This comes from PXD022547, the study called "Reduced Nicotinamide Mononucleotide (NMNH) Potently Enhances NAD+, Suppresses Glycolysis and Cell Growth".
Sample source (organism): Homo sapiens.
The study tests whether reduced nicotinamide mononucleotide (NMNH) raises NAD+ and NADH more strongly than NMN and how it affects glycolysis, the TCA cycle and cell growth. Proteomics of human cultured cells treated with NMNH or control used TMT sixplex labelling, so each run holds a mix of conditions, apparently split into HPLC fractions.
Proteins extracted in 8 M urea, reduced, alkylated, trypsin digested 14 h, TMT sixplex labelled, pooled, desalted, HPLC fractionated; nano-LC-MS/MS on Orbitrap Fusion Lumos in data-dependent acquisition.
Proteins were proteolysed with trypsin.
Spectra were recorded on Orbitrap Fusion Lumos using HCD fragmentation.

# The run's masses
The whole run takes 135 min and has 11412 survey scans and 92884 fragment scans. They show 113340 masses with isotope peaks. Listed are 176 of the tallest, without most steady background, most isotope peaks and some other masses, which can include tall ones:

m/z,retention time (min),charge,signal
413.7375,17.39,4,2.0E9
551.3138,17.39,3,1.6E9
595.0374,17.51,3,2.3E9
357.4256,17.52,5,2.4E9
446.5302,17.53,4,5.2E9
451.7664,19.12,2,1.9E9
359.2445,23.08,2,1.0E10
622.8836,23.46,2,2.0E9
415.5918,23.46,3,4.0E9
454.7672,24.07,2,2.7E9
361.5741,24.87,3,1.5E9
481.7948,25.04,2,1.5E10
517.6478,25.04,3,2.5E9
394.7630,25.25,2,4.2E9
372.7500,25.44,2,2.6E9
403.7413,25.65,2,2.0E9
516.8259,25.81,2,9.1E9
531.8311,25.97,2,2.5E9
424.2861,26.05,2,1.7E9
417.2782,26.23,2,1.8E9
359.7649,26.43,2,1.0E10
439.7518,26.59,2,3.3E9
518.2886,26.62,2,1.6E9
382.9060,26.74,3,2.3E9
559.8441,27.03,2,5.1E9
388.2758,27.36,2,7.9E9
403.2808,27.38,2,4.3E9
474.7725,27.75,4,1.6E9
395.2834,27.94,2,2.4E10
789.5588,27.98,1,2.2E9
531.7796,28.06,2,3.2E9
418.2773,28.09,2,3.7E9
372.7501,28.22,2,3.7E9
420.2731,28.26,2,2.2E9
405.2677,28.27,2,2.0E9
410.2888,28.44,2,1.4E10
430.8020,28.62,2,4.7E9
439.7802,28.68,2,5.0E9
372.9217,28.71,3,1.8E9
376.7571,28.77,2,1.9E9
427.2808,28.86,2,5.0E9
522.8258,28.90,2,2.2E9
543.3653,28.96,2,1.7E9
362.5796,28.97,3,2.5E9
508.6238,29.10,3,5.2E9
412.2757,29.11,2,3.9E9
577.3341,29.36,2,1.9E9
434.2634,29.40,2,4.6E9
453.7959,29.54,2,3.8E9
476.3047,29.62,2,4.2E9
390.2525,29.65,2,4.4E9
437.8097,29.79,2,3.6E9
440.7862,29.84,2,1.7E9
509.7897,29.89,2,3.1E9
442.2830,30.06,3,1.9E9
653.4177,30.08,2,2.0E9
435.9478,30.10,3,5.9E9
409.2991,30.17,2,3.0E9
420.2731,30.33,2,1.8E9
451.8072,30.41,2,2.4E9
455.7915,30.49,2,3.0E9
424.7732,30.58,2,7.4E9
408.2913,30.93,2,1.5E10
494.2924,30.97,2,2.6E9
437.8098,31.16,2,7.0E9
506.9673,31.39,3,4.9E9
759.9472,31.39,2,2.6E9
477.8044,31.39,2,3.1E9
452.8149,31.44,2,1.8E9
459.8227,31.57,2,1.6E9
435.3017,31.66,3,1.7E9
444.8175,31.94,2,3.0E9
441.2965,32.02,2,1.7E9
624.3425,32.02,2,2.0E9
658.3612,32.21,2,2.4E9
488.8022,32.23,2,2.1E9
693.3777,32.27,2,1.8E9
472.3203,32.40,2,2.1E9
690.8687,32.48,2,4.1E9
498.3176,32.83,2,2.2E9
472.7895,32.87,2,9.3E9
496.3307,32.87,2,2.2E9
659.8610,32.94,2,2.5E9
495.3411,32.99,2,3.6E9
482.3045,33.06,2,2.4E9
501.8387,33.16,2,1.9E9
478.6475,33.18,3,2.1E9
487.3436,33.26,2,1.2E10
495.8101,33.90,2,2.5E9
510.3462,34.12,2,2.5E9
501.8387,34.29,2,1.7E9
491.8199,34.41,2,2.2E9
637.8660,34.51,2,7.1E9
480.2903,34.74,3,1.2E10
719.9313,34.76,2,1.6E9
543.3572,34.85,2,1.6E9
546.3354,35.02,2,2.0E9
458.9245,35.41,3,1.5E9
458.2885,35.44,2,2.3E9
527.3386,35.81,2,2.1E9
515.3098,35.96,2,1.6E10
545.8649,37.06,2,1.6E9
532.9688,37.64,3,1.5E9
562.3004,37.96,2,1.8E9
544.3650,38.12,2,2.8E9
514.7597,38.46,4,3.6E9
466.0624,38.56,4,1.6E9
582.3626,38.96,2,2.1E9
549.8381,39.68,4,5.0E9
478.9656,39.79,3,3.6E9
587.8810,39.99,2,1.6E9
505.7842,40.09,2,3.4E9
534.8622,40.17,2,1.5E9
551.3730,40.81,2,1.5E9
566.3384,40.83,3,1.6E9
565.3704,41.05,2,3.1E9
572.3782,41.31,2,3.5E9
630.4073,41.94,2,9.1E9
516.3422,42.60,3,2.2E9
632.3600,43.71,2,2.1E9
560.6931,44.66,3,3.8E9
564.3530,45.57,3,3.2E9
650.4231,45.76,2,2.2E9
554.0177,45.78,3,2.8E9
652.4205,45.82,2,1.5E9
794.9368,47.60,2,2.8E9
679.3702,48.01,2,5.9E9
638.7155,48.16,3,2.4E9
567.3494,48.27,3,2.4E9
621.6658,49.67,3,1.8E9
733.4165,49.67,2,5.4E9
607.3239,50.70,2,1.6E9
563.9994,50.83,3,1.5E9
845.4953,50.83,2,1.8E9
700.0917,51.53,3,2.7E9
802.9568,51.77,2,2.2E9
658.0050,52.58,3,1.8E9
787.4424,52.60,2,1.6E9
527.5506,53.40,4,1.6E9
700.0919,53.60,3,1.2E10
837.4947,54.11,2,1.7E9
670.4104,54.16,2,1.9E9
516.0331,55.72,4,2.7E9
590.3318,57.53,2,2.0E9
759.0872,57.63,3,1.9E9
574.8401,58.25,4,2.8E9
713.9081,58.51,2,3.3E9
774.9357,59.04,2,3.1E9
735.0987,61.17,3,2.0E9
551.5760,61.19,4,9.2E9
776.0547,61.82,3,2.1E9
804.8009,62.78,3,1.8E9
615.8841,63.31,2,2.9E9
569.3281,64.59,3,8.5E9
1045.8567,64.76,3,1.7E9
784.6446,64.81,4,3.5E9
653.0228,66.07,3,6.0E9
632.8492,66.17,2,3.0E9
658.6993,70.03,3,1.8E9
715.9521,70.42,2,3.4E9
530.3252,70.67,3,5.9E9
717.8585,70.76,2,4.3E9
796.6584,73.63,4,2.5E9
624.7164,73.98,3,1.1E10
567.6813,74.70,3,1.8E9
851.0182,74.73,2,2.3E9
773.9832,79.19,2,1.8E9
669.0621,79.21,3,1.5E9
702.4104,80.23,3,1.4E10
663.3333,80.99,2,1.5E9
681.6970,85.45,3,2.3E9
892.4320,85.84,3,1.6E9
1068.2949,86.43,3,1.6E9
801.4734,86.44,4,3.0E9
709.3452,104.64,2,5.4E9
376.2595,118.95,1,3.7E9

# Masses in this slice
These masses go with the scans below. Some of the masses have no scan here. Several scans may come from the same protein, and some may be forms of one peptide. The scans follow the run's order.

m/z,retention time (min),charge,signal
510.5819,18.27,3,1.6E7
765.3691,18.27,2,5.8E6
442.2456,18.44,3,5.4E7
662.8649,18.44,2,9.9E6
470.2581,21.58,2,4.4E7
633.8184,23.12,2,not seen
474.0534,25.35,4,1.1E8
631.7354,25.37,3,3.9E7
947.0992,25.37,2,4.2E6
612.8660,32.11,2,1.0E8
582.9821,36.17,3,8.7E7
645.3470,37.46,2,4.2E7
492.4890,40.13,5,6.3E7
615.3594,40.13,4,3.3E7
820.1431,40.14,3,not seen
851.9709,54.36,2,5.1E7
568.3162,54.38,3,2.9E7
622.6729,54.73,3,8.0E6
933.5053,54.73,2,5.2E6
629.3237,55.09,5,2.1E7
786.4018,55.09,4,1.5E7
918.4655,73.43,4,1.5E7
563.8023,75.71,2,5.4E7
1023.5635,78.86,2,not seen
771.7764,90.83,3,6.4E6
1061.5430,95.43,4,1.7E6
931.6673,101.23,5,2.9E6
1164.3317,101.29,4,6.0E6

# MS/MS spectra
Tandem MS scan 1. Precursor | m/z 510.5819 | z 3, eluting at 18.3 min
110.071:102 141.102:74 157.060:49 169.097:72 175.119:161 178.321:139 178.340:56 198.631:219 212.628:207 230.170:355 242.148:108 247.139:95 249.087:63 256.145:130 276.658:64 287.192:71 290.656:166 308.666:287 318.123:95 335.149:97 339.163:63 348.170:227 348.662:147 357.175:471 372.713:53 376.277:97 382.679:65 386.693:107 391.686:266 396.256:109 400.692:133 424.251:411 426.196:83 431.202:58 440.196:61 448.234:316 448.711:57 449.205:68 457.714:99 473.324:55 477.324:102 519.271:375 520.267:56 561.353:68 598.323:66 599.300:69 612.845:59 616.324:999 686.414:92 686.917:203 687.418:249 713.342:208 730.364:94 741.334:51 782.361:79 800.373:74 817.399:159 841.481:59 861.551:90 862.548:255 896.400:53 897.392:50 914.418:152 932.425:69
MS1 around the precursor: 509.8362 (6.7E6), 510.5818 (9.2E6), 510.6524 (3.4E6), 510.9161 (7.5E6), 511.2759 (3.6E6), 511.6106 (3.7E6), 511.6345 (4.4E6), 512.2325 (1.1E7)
Top hit: (tmt)-GHSSDSNPAIC(cam)R - 0.99
What each peak is:
110.07,immonium H
141.10,internal PA-CO
169.10,internal PA
175.12,y1
212.63,b2++
230.17,intact tag
247.14,b3-H2O++
256.15,b3++
287.19,b1
290.66,b4-H2O++
308.67,y5++
318.12,y2-NH3
335.15,y2
348.17,b5-H2O++
357.18,b5++
391.69,b6-H2O++
396.26,a2
400.69,b6++
424.25,b2
431.20,y3-NH3
448.23,y3
448.71,b7-H2O++
457.71,b7++
519.27,y4
599.30,y5-NH3
616.32,y5
713.34,b5
730.36,y6
782.36,b6-H2O
800.37,b6
817.40,y7
896.40,b7-H2O
897.39,b7-NH3
914.42,b7
932.43,y8

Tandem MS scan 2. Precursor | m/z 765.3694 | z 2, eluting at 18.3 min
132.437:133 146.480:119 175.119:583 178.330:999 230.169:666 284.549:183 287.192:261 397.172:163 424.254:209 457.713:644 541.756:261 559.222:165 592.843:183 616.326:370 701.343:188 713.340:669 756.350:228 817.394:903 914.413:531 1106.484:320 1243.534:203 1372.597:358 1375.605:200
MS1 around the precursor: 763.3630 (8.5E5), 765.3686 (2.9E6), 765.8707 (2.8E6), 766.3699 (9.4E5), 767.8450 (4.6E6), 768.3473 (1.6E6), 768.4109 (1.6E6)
Same neutral mass as scan 1, in a different charge state and at about the same time. Recurring here: scan 1's b1, b2, b5, b7, b7++, y1, y5 and y7.
Top hit: (tmt)-GHSSDSNPAIC(cam)R - 0.99
What each peak is:
175.12,y1
230.17,intact tag
287.19,b1
424.25,b2
457.71,b7++
541.76,b9++
616.33,y5
713.34,b5
756.35,parent-H2O++
817.39,y7
914.41,b7
1106.48,y10
1243.53,y11

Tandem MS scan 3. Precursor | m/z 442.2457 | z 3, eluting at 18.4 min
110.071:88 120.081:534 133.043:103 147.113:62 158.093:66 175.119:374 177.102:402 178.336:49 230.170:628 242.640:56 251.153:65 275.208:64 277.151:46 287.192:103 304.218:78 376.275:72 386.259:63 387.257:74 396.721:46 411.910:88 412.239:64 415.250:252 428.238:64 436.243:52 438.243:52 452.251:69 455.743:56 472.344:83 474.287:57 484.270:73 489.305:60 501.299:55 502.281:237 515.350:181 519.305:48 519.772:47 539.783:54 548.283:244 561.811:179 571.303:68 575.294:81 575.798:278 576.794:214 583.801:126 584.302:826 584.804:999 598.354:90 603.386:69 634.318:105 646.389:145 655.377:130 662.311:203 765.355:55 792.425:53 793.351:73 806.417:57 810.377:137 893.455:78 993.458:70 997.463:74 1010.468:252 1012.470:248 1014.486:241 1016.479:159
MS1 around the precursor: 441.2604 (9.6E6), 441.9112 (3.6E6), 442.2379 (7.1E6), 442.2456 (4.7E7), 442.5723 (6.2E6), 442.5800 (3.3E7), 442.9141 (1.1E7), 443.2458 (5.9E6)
Top hit: (tmt)-GQSC(cam)MK(tmt)R - 0.99
What each peak is:
133.04,immonium C(cam)
158.09,y1-NH3
175.12,y1
230.17,intact tag
287.19,b1
387.26,a2
415.25,b2
436.24,parent-H2O+++
455.74,y5++
474.29,a3
484.27,b3-H2O
502.28,b3
515.35,y2-NH3
519.77,y6++
634.32,a4
646.39,y3-NH3
662.31,b4
765.36,a5
793.35,b5
806.42,y4-NH3
893.46,y5-NH3

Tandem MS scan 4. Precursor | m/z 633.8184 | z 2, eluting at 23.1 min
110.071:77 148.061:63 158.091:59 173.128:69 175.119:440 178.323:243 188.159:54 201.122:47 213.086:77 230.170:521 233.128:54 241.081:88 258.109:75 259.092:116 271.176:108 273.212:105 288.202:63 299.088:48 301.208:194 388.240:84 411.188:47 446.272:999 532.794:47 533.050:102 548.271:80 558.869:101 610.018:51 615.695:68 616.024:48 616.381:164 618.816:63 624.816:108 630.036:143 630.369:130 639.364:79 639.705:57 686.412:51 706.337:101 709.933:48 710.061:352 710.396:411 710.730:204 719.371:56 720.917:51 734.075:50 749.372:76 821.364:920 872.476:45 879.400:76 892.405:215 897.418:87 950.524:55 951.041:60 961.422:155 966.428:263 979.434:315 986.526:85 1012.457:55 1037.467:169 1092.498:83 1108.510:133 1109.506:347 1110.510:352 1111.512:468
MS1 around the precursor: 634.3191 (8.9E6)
Top hit: (tmt)-ASC(cam)SADASIR - 0.99
What each peak is:
158.09,y1-NH3
173.13,internal SI-CO
175.12,y1
201.12,internal SI
230.17,intact tag
258.11,internal ADA
271.18,y2-NH3
273.21,a1
288.20,y2
301.21,b1
388.24,b2
446.27,y4
548.27,b3
624.82,parent-H2O++
706.34,b5
719.37,y7
821.36,b6
879.40,y8
892.41,b7
961.42,b8-H2O
966.43,y9
979.43,b8

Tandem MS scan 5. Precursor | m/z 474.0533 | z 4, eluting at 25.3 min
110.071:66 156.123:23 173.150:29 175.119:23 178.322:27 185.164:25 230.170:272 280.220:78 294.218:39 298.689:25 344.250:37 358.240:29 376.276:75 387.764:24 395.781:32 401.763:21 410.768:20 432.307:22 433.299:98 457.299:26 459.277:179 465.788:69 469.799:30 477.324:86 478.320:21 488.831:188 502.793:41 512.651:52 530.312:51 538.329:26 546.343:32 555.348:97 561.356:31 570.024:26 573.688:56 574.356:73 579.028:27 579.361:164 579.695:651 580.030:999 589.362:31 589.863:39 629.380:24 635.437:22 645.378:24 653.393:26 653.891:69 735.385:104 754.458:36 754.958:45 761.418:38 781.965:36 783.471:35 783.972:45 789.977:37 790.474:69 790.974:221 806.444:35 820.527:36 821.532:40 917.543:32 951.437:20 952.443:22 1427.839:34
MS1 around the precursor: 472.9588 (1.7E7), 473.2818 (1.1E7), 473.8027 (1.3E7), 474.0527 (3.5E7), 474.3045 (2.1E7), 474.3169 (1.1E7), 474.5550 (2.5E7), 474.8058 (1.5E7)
Top hit: (tmt)-K(tmt)QSDSVK(tmt)GK(tmt) - 0.99
What each peak is:
230.17,intact tag
294.22,b1++
376.28,y1
395.78,y3++
401.76,b3++
433.30,y2
459.28,b4++
469.80,parent-NH3++++
488.83,y5++
502.79,b5++
546.34,y6++
589.86,y7++
645.38,y8-NH3++
653.89,y8++
917.54,b4

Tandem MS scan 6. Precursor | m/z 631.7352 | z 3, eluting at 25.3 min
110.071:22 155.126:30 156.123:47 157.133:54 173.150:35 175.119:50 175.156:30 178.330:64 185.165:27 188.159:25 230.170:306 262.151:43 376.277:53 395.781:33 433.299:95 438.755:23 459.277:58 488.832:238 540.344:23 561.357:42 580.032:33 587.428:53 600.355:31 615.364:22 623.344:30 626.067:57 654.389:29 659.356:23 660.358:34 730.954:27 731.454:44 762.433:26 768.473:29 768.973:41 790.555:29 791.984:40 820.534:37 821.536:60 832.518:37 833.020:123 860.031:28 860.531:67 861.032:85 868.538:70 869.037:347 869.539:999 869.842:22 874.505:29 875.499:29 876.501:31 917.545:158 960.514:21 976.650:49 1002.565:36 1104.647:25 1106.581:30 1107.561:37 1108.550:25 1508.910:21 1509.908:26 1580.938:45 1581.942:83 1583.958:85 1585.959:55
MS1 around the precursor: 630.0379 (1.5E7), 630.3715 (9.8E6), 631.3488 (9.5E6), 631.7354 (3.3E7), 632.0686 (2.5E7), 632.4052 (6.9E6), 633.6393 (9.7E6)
Same neutral mass as scan 5, at another charge and at about the same time. Shared peaks include scan 5's b4, b4++, y1, y2, y3++ and y5++.
Top hit: (tmt)-K(tmt)QSDSVK(tmt)GK(tmt) - 0.99
What each peak is:
230.17,intact tag
376.28,y1
395.78,y3++
433.30,y2
459.28,b4++
488.83,y5++
587.43,b1
626.07,parent-NH3+++
730.95,b7++
731.45,b7++ isotope
790.56,y3
917.55,b4
976.65,y5

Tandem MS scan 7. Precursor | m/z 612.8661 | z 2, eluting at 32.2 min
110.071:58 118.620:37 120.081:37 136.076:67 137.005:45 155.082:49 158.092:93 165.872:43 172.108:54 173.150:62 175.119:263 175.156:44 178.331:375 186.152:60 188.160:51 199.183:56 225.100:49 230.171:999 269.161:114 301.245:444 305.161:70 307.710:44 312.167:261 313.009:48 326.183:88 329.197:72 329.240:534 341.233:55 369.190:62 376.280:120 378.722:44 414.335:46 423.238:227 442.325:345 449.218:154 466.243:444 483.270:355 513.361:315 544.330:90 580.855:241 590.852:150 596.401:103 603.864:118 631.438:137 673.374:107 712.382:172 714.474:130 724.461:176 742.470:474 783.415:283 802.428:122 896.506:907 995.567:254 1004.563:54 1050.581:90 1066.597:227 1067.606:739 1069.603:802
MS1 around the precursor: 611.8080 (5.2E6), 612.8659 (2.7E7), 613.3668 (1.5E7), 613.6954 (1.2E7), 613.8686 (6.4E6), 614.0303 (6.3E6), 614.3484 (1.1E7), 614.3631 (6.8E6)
Top hit: (tmt)-VLATQPGPGR - 0.99
What each peak is:
155.08,internal PG
158.09,y1-NH3
175.12,y1
230.17,intact tag
301.25,a1
312.17,y3-NH3
329.20,y3
329.24,b1
369.19,y4-NH3
414.34,a2
442.33,b2
466.24,y5-NH3
483.27,y5
513.36,b3
596.40,b4-H2O
603.86,parent-H2O++
712.38,y7
714.47,a5
724.46,b5-H2O
742.47,b5
783.42,y8
896.51,y9

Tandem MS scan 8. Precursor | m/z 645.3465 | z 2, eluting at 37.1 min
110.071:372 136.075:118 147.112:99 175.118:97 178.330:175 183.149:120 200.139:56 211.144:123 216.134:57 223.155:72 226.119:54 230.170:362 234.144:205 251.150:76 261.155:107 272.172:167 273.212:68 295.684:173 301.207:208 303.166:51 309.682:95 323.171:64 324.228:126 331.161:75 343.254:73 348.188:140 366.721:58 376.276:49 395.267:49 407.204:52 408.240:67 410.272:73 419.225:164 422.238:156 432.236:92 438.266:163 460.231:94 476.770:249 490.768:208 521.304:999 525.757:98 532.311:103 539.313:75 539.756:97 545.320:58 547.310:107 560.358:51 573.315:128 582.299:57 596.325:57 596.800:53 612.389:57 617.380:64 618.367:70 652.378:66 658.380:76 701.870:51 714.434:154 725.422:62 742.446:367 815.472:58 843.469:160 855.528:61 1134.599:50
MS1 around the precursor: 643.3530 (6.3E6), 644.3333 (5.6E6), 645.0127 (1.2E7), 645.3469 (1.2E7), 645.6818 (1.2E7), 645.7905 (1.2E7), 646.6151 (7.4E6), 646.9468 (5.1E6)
Top hit: none found

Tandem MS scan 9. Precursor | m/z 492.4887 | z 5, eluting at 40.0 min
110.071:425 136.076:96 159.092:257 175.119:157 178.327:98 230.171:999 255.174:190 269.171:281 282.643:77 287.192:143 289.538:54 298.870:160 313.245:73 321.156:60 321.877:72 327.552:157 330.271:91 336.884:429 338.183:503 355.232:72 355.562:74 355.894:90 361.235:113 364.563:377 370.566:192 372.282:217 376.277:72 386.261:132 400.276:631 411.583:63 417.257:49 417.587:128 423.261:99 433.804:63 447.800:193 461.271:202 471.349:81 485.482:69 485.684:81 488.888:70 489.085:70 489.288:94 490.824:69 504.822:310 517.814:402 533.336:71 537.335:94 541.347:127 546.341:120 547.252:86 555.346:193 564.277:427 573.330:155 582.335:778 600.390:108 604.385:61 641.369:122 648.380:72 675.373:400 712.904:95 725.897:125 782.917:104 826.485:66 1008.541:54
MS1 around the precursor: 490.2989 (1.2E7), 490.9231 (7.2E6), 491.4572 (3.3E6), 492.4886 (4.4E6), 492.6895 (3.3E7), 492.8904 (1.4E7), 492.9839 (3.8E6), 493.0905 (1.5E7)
Top hit: (tmt)-GIHK(tmt)NTWELK(tmt)PEYR - 0.99
What each peak is:
110.07,immonium H
136.08,immonium Y
159.09,immonium W
175.12,y1
230.17,intact tag
269.17,b3++
282.64,y4++
287.19,b1
298.87,b4+++
321.16,y2-NH3
336.88,b5+++
338.18,y2
370.57,b6+++
372.28,a2
400.28,b2
447.80,b4++
461.27,y5++
471.35,internal LK(tmt)
488.89,parent-H2O^5
489.09,parent-NH3^5
489.29,parent-NH3^5 isotope
504.82,b5++
517.81,y6++
537.34,b3
546.34,b6-H2O++
547.25,y4-NH3
555.35,b6++
564.28,y4
573.33,y7-H2O++
582.34,y7++
600.39,internal ELK(tmt)
641.37,y11+++
648.38,b7++
675.37,y8++
712.90,b8++
725.90,y9++
782.92,y10++

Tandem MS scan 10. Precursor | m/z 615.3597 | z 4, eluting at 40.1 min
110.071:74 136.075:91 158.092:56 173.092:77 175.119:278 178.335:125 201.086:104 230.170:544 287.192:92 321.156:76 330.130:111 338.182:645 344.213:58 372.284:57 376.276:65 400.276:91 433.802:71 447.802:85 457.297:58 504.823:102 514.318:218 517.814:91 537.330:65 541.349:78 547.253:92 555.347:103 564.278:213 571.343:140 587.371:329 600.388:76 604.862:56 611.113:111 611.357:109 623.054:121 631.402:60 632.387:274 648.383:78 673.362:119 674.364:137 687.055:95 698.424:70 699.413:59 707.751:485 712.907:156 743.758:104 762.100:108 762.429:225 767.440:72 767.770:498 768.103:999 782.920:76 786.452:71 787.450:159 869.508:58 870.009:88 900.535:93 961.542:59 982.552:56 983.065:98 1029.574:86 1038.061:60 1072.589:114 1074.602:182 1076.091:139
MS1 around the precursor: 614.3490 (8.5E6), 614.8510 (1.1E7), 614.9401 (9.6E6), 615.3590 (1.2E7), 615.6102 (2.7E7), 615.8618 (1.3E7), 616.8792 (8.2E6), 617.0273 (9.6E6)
Same neutral mass as scan 9, at another charge and at about the same time. Recurring here: that scan's b6++, b7++, b8++, y1, y2, y4, y6++ and y10++.
Top hit: (tmt)-GIHK(tmt)NTWELK(tmt)PEYR - 0.99
What each peak is:
110.07,immonium H
136.08,immonium Y
158.09,y1-NH3
175.12,y1
230.17,intact tag
287.19,b1
321.16,y2-NH3
338.18,y2
372.28,a2
400.28,b2
447.80,b4++
504.82,b5++
517.81,y6++
537.33,b3
547.25,y4-NH3
555.35,b6++
564.28,y4
600.39,internal ELK(tmt)
632.39,b10+++
648.38,b7++
687.06,y12+++
707.75,b12+++
712.91,b8++
762.10,b13+++
762.43,b13+++ isotope
782.92,y10++
961.54,y11++

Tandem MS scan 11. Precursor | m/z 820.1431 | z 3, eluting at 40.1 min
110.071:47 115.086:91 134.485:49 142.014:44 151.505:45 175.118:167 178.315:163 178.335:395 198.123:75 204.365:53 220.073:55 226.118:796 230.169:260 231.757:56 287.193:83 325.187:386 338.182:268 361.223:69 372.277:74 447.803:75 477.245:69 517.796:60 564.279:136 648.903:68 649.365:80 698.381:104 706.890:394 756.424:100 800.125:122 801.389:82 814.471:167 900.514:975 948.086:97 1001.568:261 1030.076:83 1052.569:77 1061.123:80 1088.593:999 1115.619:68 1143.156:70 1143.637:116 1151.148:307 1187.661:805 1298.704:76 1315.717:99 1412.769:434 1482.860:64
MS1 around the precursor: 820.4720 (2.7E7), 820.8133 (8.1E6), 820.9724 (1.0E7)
Same neutral mass as scan 9, in a different charge state and at about the same time. Recurring here: scan 9's b1, b4++, y1, y2 and y4.
Top hit: (tmt)-GIHK(tmt)NTWELK(tmt)PEYR - 0.90
What each peak is:
110.07,immonium H
175.12,y1
230.17,intact tag
287.19,b1
338.18,y2
372.28,a2
447.80,b4++
564.28,y4
814.47,parent-NH3+++
948.09,b10++
1030.08,y12++
1061.12,b12++

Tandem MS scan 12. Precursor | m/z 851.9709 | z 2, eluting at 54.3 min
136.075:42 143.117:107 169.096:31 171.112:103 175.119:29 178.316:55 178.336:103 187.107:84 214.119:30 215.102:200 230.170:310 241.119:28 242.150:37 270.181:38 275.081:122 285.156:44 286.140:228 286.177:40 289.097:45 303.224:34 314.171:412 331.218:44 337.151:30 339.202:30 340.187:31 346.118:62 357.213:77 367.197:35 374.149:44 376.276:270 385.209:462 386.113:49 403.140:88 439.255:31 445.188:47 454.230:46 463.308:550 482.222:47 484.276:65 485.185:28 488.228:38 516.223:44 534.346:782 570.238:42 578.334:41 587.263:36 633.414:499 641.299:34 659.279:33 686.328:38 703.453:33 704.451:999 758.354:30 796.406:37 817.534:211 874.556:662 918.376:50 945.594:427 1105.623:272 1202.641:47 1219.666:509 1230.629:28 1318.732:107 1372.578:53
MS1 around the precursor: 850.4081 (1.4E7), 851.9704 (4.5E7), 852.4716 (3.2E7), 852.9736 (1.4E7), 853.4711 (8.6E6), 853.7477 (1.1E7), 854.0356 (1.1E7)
Top hit: VDVAVNC(cam)AGIAVASK(tmt) - 0.99
What each peak is:
143.12,internal VA-CO
171.11,internal VA
187.11,a2
214.12,internal VN
215.10,b2
230.17,intact tag
242.15,internal AGI
270.18,internal VAV
275.08,internal NC(cam)
285.16,internal AVN
286.14,internal DVA
286.18,a3
289.10,internal C(cam)AG
314.17,b3
346.12,internal NC(cam)A
357.21,a4
367.20,b4-H2O
374.15,internal VNC(cam)
376.28,y1
385.21,b4
403.14,internal NC(cam)AG
445.19,internal AVNC(cam)
463.31,y2
484.28,b5
534.35,y3
633.41,y4
704.45,y5
758.35,b7
817.53,y6
874.56,y7
945.59,y8
1105.62,y9
1202.64,y10-NH3
1219.67,y10
1318.73,y11

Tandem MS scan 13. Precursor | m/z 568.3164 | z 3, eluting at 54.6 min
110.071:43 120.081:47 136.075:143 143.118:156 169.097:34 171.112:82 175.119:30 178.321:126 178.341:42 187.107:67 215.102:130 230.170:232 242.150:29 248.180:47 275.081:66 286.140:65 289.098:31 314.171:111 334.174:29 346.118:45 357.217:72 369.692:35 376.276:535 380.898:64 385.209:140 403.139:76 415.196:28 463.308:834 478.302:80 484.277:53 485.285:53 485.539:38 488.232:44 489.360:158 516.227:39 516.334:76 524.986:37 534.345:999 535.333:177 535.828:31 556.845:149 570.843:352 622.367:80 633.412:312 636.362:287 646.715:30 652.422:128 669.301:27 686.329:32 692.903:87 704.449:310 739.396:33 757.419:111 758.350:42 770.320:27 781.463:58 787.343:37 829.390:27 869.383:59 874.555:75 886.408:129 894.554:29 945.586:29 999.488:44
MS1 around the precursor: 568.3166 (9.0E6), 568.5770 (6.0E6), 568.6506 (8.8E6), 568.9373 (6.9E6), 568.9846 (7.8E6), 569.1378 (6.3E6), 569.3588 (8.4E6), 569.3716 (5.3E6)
The same neutral mass as scan 12, in a different charge state and at about the same time. The peaks in common include that scan's b7, y1, y2, y3, y4, y5, y7 and y8.
Top hit: VDVAVNC(cam)AGIAVASK(tmt) - 0.99
What each peak is:
143.12,internal VA-CO
171.11,internal VA
187.11,a2
215.10,b2
230.17,intact tag
242.15,internal AGI
275.08,internal NC(cam)
286.14,internal DVA
289.10,internal C(cam)AG
314.17,b3
346.12,internal NC(cam)A
376.28,y1
385.21,b4
403.14,internal NC(cam)AG
463.31,y2
484.28,b5
516.33,y3-H2O
534.35,y3
633.41,y4
704.45,y5
758.35,b7
829.39,b8
869.38,b9-NH3
874.56,y7
886.41,b9
945.59,y8
999.49,b10

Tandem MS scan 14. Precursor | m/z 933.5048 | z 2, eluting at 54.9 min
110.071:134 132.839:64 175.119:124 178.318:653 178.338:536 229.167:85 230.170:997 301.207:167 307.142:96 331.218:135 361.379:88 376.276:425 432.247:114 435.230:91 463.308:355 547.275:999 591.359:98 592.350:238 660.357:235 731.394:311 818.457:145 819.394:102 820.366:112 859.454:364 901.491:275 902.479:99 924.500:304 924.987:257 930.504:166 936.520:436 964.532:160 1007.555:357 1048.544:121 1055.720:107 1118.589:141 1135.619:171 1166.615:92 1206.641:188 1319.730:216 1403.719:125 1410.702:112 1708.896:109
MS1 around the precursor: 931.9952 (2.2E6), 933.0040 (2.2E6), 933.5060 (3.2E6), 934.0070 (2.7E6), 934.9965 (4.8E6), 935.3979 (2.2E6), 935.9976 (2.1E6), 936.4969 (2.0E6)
Top hit: (tmt)-AMDLAQAGSTVESK(tmt) - 0.99
What each peak is:
230.17,intact tag
301.21,b1
376.28,y1
432.25,b2
463.31,y2
547.28,b3
592.35,y3
660.36,b4
731.39,b5
859.45,b6
924.50,parent-H2O++
924.99,parent-NH3++
936.52,y7
1007.56,y8
1118.59,y9-NH3
1135.62,y9
1319.73,y11

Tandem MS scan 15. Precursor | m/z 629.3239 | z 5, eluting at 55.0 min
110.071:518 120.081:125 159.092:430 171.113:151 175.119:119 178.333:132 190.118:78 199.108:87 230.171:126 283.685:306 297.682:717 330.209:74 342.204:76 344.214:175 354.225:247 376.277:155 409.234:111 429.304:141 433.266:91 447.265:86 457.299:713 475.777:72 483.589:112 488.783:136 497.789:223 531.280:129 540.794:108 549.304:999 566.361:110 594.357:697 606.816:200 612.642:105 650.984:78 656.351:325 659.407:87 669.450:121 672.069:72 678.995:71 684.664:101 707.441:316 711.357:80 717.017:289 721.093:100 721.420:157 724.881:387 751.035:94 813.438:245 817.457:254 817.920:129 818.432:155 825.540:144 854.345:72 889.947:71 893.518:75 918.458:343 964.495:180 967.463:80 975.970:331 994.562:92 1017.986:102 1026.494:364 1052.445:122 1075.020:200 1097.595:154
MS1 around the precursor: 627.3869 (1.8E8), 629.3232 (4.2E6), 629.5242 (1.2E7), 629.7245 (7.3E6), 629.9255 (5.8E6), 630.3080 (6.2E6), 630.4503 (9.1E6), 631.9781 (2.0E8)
Top hit: (tmt)-NIHLWTPTDGGSWHVDQRPFVGHTR - 0.99
What each peak is:
110.07,immonium H
120.08,immonium F
159.09,immonium W
171.11,internal TP-CO
175.12,y1
199.11,internal TP
230.17,intact tag
297.68,b3++
344.21,b1
354.23,b4++
429.30,a2
447.27,b5++
457.30,b2
483.59,y12+++
488.78,b6-H2O++
497.79,b6++
540.79,y9-NH3++
549.30,y9++
566.36,a3
594.36,b3
606.82,y10++
612.64,y16+++
650.98,y17+++
656.35,y11++
684.66,y18+++
707.44,b4
717.02,y19+++
724.88,y12++
813.44,y7
817.92,y13++
889.95,y15++
893.52,b5
918.46,y16++
967.46,y17-NH3++
975.97,y17++
994.56,b6
1017.99,y18-NH3++
1026.49,y18++
1075.02,y19++
1097.60,y9

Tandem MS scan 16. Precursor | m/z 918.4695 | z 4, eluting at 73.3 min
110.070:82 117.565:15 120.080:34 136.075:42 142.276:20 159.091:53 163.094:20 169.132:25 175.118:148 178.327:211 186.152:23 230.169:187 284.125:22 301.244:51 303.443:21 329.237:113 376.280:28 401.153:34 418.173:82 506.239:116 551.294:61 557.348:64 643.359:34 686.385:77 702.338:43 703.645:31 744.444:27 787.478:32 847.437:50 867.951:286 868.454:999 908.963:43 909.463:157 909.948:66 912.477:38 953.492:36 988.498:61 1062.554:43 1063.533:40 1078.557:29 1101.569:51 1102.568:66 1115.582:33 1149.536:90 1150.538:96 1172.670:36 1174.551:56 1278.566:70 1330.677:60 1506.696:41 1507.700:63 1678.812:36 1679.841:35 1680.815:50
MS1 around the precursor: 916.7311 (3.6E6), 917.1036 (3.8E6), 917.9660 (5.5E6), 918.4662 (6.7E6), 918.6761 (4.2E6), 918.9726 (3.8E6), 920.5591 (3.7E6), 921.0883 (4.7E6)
Top hit: not identified

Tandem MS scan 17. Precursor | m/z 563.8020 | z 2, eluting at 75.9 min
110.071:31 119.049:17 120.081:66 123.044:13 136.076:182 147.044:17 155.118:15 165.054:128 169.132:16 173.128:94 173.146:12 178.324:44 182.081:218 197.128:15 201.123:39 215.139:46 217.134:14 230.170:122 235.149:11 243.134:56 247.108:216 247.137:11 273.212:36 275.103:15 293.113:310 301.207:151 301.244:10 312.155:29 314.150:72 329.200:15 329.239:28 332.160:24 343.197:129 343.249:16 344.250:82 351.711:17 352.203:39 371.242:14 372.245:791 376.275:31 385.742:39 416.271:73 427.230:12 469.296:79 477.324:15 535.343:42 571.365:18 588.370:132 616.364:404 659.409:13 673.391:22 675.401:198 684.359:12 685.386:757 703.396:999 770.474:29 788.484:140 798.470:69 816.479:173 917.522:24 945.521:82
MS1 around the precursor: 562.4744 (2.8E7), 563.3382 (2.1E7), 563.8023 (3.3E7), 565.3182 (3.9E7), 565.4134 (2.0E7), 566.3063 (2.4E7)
Top hit: (tmt)-AAPFSLEY - 0.99
What each peak is:
120.08,immonium F
136.08,immonium Y
173.13,internal SL-CO
182.08,y1
201.12,internal SL
215.14,internal LE-CO
230.17,intact tag
243.13,internal LE
273.21,a1
293.11,y2-H2O
301.21,b1
314.15,internal PFS-H2O
332.16,internal PFS
344.25,a2
372.25,b2
469.30,b3
588.37,a4
616.36,b4
675.40,a5
685.39,b5-H2O
703.40,b5
788.48,a6
798.47,b6-H2O
816.48,b6
917.52,a7
945.52,b7

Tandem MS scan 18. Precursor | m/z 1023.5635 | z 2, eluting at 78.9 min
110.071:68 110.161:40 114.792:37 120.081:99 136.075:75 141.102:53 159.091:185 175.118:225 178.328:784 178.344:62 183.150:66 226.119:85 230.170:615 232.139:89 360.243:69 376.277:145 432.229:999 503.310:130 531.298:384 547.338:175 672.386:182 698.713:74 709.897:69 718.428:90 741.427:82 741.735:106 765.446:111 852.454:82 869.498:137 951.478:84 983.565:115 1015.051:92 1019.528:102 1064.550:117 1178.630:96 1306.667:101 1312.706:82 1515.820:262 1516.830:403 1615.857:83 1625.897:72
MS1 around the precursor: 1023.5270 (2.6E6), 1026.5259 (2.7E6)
Top hit: (tmt)-SDVPIQLLSATNQFQR - 0.99
What each peak is:
120.08,immonium F
175.12,y1
230.17,intact tag
432.23,b2
503.31,a3
531.30,b3
709.90,y12++
741.43,b5
852.45,b6-NH3
869.50,b6
951.48,y8
1015.05,parent-NH3++
1064.55,y9
1515.82,y13
1516.83,y13 isotope

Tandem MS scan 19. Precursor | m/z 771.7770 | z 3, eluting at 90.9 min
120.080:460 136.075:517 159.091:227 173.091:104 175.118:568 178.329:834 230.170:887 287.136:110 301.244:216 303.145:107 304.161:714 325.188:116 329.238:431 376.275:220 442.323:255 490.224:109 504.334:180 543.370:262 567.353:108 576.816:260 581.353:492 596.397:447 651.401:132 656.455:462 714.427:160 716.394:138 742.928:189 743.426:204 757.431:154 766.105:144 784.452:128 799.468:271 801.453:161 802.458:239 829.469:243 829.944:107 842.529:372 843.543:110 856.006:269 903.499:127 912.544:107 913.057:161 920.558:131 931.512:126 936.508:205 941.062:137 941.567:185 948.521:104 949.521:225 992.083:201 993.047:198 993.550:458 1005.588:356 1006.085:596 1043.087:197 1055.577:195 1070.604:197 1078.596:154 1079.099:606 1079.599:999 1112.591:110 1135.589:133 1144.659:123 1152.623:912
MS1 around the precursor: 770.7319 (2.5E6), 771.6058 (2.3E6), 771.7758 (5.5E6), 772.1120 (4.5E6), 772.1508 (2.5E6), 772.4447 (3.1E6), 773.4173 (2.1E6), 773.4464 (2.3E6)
Top hit: (tmt)-VITLWYRPPELLLGEER - 0.99
What each peak is:
136.08,immonium Y
159.09,immonium W
175.12,y1
230.17,intact tag
287.14,y2-NH3
301.24,a1
304.16,y2
329.24,b1
442.32,b2
490.22,y4
543.37,b3
576.82,y10++
581.35,b7++
656.46,b4
716.39,y6
742.93,b10++
743.43,b10++ isotope
766.11,parent-NH3+++
799.47,b11++
829.47,y7
842.53,b5
856.01,b12++
912.54,b13++
936.51,y15++
941.06,b14++
941.57,b14++ isotope
993.05,y16++
993.55,y16++ isotope
1005.59,b6
1055.58,y9
1135.59,y10-NH3
1144.66,b7-NH3
1152.62,y10

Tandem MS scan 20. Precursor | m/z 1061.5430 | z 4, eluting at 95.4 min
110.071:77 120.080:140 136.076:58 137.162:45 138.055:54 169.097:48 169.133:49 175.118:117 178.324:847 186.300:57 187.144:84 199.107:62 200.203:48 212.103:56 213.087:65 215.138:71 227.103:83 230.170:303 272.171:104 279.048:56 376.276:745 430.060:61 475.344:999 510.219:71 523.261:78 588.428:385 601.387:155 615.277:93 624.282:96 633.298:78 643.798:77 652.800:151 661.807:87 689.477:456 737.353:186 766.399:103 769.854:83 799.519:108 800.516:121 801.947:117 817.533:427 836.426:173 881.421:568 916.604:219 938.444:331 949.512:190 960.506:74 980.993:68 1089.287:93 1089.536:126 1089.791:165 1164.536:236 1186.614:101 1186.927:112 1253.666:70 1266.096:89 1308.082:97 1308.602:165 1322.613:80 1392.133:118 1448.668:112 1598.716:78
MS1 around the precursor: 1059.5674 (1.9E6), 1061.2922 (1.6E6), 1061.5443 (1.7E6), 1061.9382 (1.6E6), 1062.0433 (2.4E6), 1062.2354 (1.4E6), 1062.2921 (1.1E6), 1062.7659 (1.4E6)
Top hit: (tmt)-TYGNTDGPETGFSAIDTDERNSGPALTESLVQTLVK(tmt) isolated at M+1 - 0.90
What each peak is:
120.08,immonium F
136.08,immonium Y
169.10,internal PA
187.14,internal LT-CO
199.11,internal PE-CO
215.14,internal LT
227.10,internal PE
230.17,intact tag
376.28,y1
475.34,y2
588.43,y3
689.48,y4
766.40,b5
799.52,y5-H2O
800.52,y5-H2O isotope
817.53,y5
881.42,b6
916.60,y6
938.44,b7
1164.54,b9
1308.08,b23++
1322.61,b11
1392.13,b25++
1448.67,b26++
1598.72,b29-NH3++

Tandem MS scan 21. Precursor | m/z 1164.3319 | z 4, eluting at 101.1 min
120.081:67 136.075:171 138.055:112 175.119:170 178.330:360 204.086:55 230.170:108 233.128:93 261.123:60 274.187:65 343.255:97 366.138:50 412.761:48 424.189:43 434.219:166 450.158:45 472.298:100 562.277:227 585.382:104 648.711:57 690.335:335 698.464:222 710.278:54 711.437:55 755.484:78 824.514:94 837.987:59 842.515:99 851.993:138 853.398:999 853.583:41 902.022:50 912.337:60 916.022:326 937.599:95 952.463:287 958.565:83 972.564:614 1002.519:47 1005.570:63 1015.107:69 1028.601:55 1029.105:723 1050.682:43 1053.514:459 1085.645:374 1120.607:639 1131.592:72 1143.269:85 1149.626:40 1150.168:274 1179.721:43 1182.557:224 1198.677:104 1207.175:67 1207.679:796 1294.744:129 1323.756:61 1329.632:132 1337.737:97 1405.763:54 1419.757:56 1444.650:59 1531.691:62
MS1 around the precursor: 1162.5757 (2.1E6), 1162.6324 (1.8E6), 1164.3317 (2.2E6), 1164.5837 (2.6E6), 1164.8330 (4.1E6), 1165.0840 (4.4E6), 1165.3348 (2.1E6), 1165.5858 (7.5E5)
Top hit: (tmt)-IELLGSYDPQK(tmt)QLIIEDPYYGNDSDFETVYQQC(cam)VR - 0.99
What each peak is:
120.08,immonium F
136.08,immonium Y
175.12,y1
230.17,intact tag
233.13,internal PY-CO
261.12,internal PY
274.19,y2
343.26,b1
424.19,internal PYY
434.22,y3
450.16,internal YGND
472.30,b2
562.28,y4
585.38,b3
690.34,y5
698.46,b4
710.28,internal PYYGND
711.44,internal PQK(tmt)Q
755.48,b5
824.51,b6-H2O
842.52,b6
851.99,b11++
853.40,y6
916.02,b12++
937.60,internal PQK(tmt)QLI
952.46,y7
972.56,b13++
1029.11,b14++
1053.51,y8
1085.65,b15++
1120.61,b8
1150.17,b16++
1182.56,y9
1198.68,b17-H2O++
1207.68,b17++
1329.63,y10
1337.74,b19++
1444.65,y11
1531.69,y12

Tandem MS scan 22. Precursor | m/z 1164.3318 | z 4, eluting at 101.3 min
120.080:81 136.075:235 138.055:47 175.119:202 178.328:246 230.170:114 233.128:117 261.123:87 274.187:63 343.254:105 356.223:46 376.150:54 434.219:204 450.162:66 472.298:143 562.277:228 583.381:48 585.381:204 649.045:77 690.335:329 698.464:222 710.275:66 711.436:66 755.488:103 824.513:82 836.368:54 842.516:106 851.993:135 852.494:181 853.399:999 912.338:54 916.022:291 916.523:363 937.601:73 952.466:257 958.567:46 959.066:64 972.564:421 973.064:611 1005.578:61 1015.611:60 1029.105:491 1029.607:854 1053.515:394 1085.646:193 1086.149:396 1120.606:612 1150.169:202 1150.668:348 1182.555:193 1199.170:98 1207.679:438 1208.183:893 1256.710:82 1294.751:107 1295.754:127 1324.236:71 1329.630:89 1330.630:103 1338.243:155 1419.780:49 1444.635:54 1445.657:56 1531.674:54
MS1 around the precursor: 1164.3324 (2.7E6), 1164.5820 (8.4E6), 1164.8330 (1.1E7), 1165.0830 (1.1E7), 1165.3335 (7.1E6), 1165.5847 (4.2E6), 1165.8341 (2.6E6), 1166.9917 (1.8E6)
Same precursor as scan 21 and at about the same time. Recurring here: that scan's y4, y5, y6, y7, y8, y9, y10 and y12.
Top hit: (tmt)-IELLGSYDPQK(tmt)QLIIEDPYYGNDSDFETVYQQC(cam)VR - 0.99
What each peak is:
120.08,immonium F
136.08,immonium Y
175.12,y1
230.17,intact tag
233.13,internal PY-CO
261.12,internal PY
274.19,y2
343.25,b1
376.15,internal YDP
434.22,y3
450.16,internal YGND
472.30,b2
562.28,y4
585.38,b3
690.34,y5
698.46,b4
710.28,internal PYYGND
711.44,internal PQK(tmt)Q
755.49,b5
824.51,b6-H2O
836.37,y6-NH3
842.52,b6
851.99,b11++
852.49,b11++ isotope
853.40,y6
916.02,b12++
916.52,b12++ isotope
937.60,internal PQK(tmt)QLI
952.47,y7
972.56,b13++
973.06,b13++ isotope
1005.58,b7
1029.11,b14++
1029.61,b14++ isotope
1053.52,y8
1085.65,b15++
1086.15,b15++ isotope
1120.61,b8
1150.17,b16++
1150.67,b16++ isotope
1182.56,y9
1199.17,b17-NH3++
1207.68,b17++
1208.18,b17++ isotope
1329.63,y10
1330.63,y10 isotope
1531.67,y12

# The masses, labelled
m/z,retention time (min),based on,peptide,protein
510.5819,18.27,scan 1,(tmt)-GHSSDSNPAIC(cam)R,RRP12
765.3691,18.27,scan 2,(tmt)-GHSSDSNPAIC(cam)R,RRP12
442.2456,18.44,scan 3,(tmt)-GQSC(cam)MK(tmt)R,ACP1
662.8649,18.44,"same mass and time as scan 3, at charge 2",(tmt)-GQSC(cam)MK(tmt)R,ACP1
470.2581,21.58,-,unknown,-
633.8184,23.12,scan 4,(tmt)-ASC(cam)SADASIR,GRWD1
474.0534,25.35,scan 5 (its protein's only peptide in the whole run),(tmt)-K(tmt)QSDSVK(tmt)GK(tmt),SERF2 (rests on one peptide)
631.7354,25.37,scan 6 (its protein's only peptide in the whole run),(tmt)-K(tmt)QSDSVK(tmt)GK(tmt),SERF2 (rests on one peptide)
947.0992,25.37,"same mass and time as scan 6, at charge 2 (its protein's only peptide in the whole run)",(tmt)-K(tmt)QSDSVK(tmt)GK(tmt),SERF2 (rests on one peptide)
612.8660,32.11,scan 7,(tmt)-VLATQPGPGR,RRP12
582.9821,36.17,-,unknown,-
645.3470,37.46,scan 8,unknown,-
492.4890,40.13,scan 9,(tmt)-GIHK(tmt)NTWELK(tmt)PEYR,GTF2F2
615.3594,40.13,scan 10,(tmt)-GIHK(tmt)NTWELK(tmt)PEYR,GTF2F2
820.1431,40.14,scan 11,(tmt)-GIHK(tmt)NTWELK(tmt)PEYR,GTF2F2
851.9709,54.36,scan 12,VDVAVNC(cam)AGIAVASK(tmt),HSD17B10
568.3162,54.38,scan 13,VDVAVNC(cam)AGIAVASK(tmt),HSD17B10
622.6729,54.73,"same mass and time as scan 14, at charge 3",(tmt)-AMDLAQAGSTVESK(tmt),RRP12
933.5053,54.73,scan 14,(tmt)-AMDLAQAGSTVESK(tmt),RRP12
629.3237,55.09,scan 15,(tmt)-NIHLWTPTDGGSWHVDQRPFVGHTR,GRWD1
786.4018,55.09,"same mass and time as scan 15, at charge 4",(tmt)-NIHLWTPTDGGSWHVDQRPFVGHTR,GRWD1
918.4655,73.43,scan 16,unknown,-
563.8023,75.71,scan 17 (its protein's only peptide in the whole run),(tmt)-AAPFSLEY,PPA1 (rests on one peptide)
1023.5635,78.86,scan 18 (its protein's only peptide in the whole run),(tmt)-SDVPIQLLSATNQFQR,ARHGEF18 (rests on one peptide)
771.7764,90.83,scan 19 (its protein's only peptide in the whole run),(tmt)-VITLWYRPPELLLGEER,CDK12 (or a close relative) (rests on one peptide)
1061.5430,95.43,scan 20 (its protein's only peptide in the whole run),(tmt)-TYGNTDGPETGFSAIDTDERNSGPALTESLVQTLVK(tmt) isolated at M+1,CDK12 (rests on one peptide)
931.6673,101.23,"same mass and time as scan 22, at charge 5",(tmt)-IELLGSYDPQK(tmt)QLIIEDPYYGNDSDFETVYQQC(cam)VR,ACP1
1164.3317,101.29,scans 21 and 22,(tmt)-IELLGSYDPQK(tmt)QLIIEDPYYGNDSDFETVYQQC(cam)VR,ACP1

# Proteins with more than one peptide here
- Scans 1, 2, 7 and 14: 3 peptides of RRP12-like protein (RRP12, Q5JTH9). These scans cover residues 21-32, 600-613 and 1129-1138 of its 1297 residues.
- Scans 3, 21 and 22: 2 peptides of Low molecular weight phosphotyrosine protein phosphatase (ACP1, P24666). These scans cover residues 60-66 and 114-148 of its 158 residues.
- Scans 4 and 15: 2 peptides of Glutamate-rich WD repeat-containing protein 1 (GRWD1, Q9BQ67). These scans cover residues 238-262 and 278-287 of its 446 residues.
- Scans 19 and 20: 2 peptides of Cyclin-dependent kinase 12 (CDK12, Q9NYV4). These scans cover residues 896-912 and 1337-1372 of its 1490 residues. 1 of the peptides could also come from a close relative.